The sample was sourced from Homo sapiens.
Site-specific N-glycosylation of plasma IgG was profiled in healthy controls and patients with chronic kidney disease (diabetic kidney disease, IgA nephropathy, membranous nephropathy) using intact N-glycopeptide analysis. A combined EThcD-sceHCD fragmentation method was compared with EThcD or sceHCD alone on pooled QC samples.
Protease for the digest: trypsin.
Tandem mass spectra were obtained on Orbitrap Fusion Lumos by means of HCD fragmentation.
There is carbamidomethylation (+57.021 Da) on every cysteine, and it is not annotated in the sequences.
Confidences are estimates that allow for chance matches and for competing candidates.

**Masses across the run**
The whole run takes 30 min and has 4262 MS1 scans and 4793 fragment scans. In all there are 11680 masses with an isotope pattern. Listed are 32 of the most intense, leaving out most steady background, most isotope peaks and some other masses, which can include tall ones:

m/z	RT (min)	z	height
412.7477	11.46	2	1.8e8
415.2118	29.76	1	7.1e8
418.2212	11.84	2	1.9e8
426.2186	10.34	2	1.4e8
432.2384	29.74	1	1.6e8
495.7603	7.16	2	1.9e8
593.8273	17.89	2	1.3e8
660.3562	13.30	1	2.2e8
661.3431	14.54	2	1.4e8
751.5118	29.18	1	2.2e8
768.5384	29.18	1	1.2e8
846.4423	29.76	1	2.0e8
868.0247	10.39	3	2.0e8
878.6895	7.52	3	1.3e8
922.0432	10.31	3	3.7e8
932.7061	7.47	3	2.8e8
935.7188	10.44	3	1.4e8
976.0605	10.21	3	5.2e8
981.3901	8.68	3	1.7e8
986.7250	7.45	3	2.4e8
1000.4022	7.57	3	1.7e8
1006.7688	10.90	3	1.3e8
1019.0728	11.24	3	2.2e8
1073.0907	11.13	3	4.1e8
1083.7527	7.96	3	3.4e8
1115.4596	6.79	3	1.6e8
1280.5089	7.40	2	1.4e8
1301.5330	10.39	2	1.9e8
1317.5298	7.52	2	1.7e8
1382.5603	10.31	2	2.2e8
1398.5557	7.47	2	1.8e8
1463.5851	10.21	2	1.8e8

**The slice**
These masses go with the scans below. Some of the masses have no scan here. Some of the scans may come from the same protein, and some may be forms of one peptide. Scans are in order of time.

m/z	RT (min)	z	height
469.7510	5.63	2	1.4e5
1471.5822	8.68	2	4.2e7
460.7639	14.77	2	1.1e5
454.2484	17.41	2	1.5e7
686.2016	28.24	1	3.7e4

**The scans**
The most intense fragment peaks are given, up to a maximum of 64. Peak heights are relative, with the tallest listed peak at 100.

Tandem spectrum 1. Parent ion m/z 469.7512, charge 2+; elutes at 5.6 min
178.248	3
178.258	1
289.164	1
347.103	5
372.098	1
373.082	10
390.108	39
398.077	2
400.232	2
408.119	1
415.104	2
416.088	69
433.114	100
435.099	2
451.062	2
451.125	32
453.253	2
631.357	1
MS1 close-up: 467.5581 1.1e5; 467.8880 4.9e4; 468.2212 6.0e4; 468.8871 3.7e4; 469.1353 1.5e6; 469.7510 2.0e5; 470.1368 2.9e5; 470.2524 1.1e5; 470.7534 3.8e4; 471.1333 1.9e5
Matched peaks: -
Ranking: {"GGKSIYGEK": "low"}

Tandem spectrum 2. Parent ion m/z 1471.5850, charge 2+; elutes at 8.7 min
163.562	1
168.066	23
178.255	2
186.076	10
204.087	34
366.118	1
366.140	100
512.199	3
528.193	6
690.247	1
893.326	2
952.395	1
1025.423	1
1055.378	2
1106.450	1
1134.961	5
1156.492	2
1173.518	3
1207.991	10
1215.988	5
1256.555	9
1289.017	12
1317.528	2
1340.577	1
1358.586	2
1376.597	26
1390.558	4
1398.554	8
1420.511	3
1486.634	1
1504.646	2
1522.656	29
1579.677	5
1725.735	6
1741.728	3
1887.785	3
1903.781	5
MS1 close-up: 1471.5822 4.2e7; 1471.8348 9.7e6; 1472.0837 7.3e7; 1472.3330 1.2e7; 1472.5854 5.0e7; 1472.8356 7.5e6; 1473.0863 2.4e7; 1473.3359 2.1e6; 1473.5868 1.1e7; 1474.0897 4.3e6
Matched peaks: -
Ranking: no reliable match

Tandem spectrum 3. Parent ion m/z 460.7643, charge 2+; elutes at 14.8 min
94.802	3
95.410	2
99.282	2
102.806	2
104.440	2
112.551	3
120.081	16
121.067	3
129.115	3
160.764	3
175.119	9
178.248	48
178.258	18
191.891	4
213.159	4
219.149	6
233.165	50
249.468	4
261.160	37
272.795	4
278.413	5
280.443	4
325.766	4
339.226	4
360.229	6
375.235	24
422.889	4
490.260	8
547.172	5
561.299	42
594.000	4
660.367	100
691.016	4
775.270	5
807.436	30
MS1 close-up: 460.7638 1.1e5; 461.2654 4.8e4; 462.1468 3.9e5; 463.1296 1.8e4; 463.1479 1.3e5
Matched peaks: 175.119 y1 +R, 561.299 y4 +EKE, 660.367 y5 +V, 807.436 y6 +F, 261.160 b2 +LF, 360.229 b3 +V, 233.165 a2, 120.081 imm. F, 129.115 imm. R
Ranking: {"LFVEKER": "high"}

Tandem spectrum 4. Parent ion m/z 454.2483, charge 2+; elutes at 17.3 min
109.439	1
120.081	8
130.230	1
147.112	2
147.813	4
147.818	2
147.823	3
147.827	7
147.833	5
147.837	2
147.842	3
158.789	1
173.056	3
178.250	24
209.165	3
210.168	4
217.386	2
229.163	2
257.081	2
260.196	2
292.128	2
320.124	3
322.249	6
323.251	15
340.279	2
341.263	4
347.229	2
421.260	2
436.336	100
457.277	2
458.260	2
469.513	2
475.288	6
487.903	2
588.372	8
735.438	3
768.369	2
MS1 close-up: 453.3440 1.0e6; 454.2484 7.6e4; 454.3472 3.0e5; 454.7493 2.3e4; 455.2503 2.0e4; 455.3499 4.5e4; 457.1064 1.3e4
Matched peaks: 147.112 y1 +K, 260.196 y2 +L, 735.438 y6, 173.056 b2 +DG
Ranking: {"DGLYQALK": "very low"}

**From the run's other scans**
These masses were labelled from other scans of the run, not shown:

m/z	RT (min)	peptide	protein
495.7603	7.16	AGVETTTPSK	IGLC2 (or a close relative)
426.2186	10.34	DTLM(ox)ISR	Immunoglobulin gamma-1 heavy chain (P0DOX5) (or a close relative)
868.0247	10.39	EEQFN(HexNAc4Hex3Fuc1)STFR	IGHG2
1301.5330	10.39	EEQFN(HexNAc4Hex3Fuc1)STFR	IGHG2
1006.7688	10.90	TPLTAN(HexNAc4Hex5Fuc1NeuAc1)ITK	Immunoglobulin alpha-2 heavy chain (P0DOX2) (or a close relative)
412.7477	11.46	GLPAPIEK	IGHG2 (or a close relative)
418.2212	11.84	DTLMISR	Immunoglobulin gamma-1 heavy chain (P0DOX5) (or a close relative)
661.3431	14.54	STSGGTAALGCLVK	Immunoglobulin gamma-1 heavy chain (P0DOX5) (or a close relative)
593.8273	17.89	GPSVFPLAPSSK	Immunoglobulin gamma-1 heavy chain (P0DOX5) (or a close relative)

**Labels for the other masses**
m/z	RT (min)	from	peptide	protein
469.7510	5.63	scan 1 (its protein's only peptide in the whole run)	GGKSIYGEK (only a guess)	PPIA, if the peptide is right (rests on one peptide)
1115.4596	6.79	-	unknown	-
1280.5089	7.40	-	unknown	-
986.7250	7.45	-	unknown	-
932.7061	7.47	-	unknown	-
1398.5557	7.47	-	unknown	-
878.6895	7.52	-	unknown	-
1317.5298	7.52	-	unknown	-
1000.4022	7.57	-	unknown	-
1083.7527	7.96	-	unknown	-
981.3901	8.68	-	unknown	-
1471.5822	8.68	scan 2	unknown	-
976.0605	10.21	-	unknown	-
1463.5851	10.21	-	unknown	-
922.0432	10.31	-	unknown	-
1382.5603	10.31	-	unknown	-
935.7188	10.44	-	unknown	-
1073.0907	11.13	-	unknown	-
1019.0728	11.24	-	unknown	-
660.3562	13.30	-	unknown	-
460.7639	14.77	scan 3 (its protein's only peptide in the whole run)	LFVEKER	HSP90AA1 (rests on one peptide)
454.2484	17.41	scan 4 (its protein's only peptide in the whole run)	DGLYQALK (only a guess)	NLRP1, if the peptide is right (rests on one peptide)
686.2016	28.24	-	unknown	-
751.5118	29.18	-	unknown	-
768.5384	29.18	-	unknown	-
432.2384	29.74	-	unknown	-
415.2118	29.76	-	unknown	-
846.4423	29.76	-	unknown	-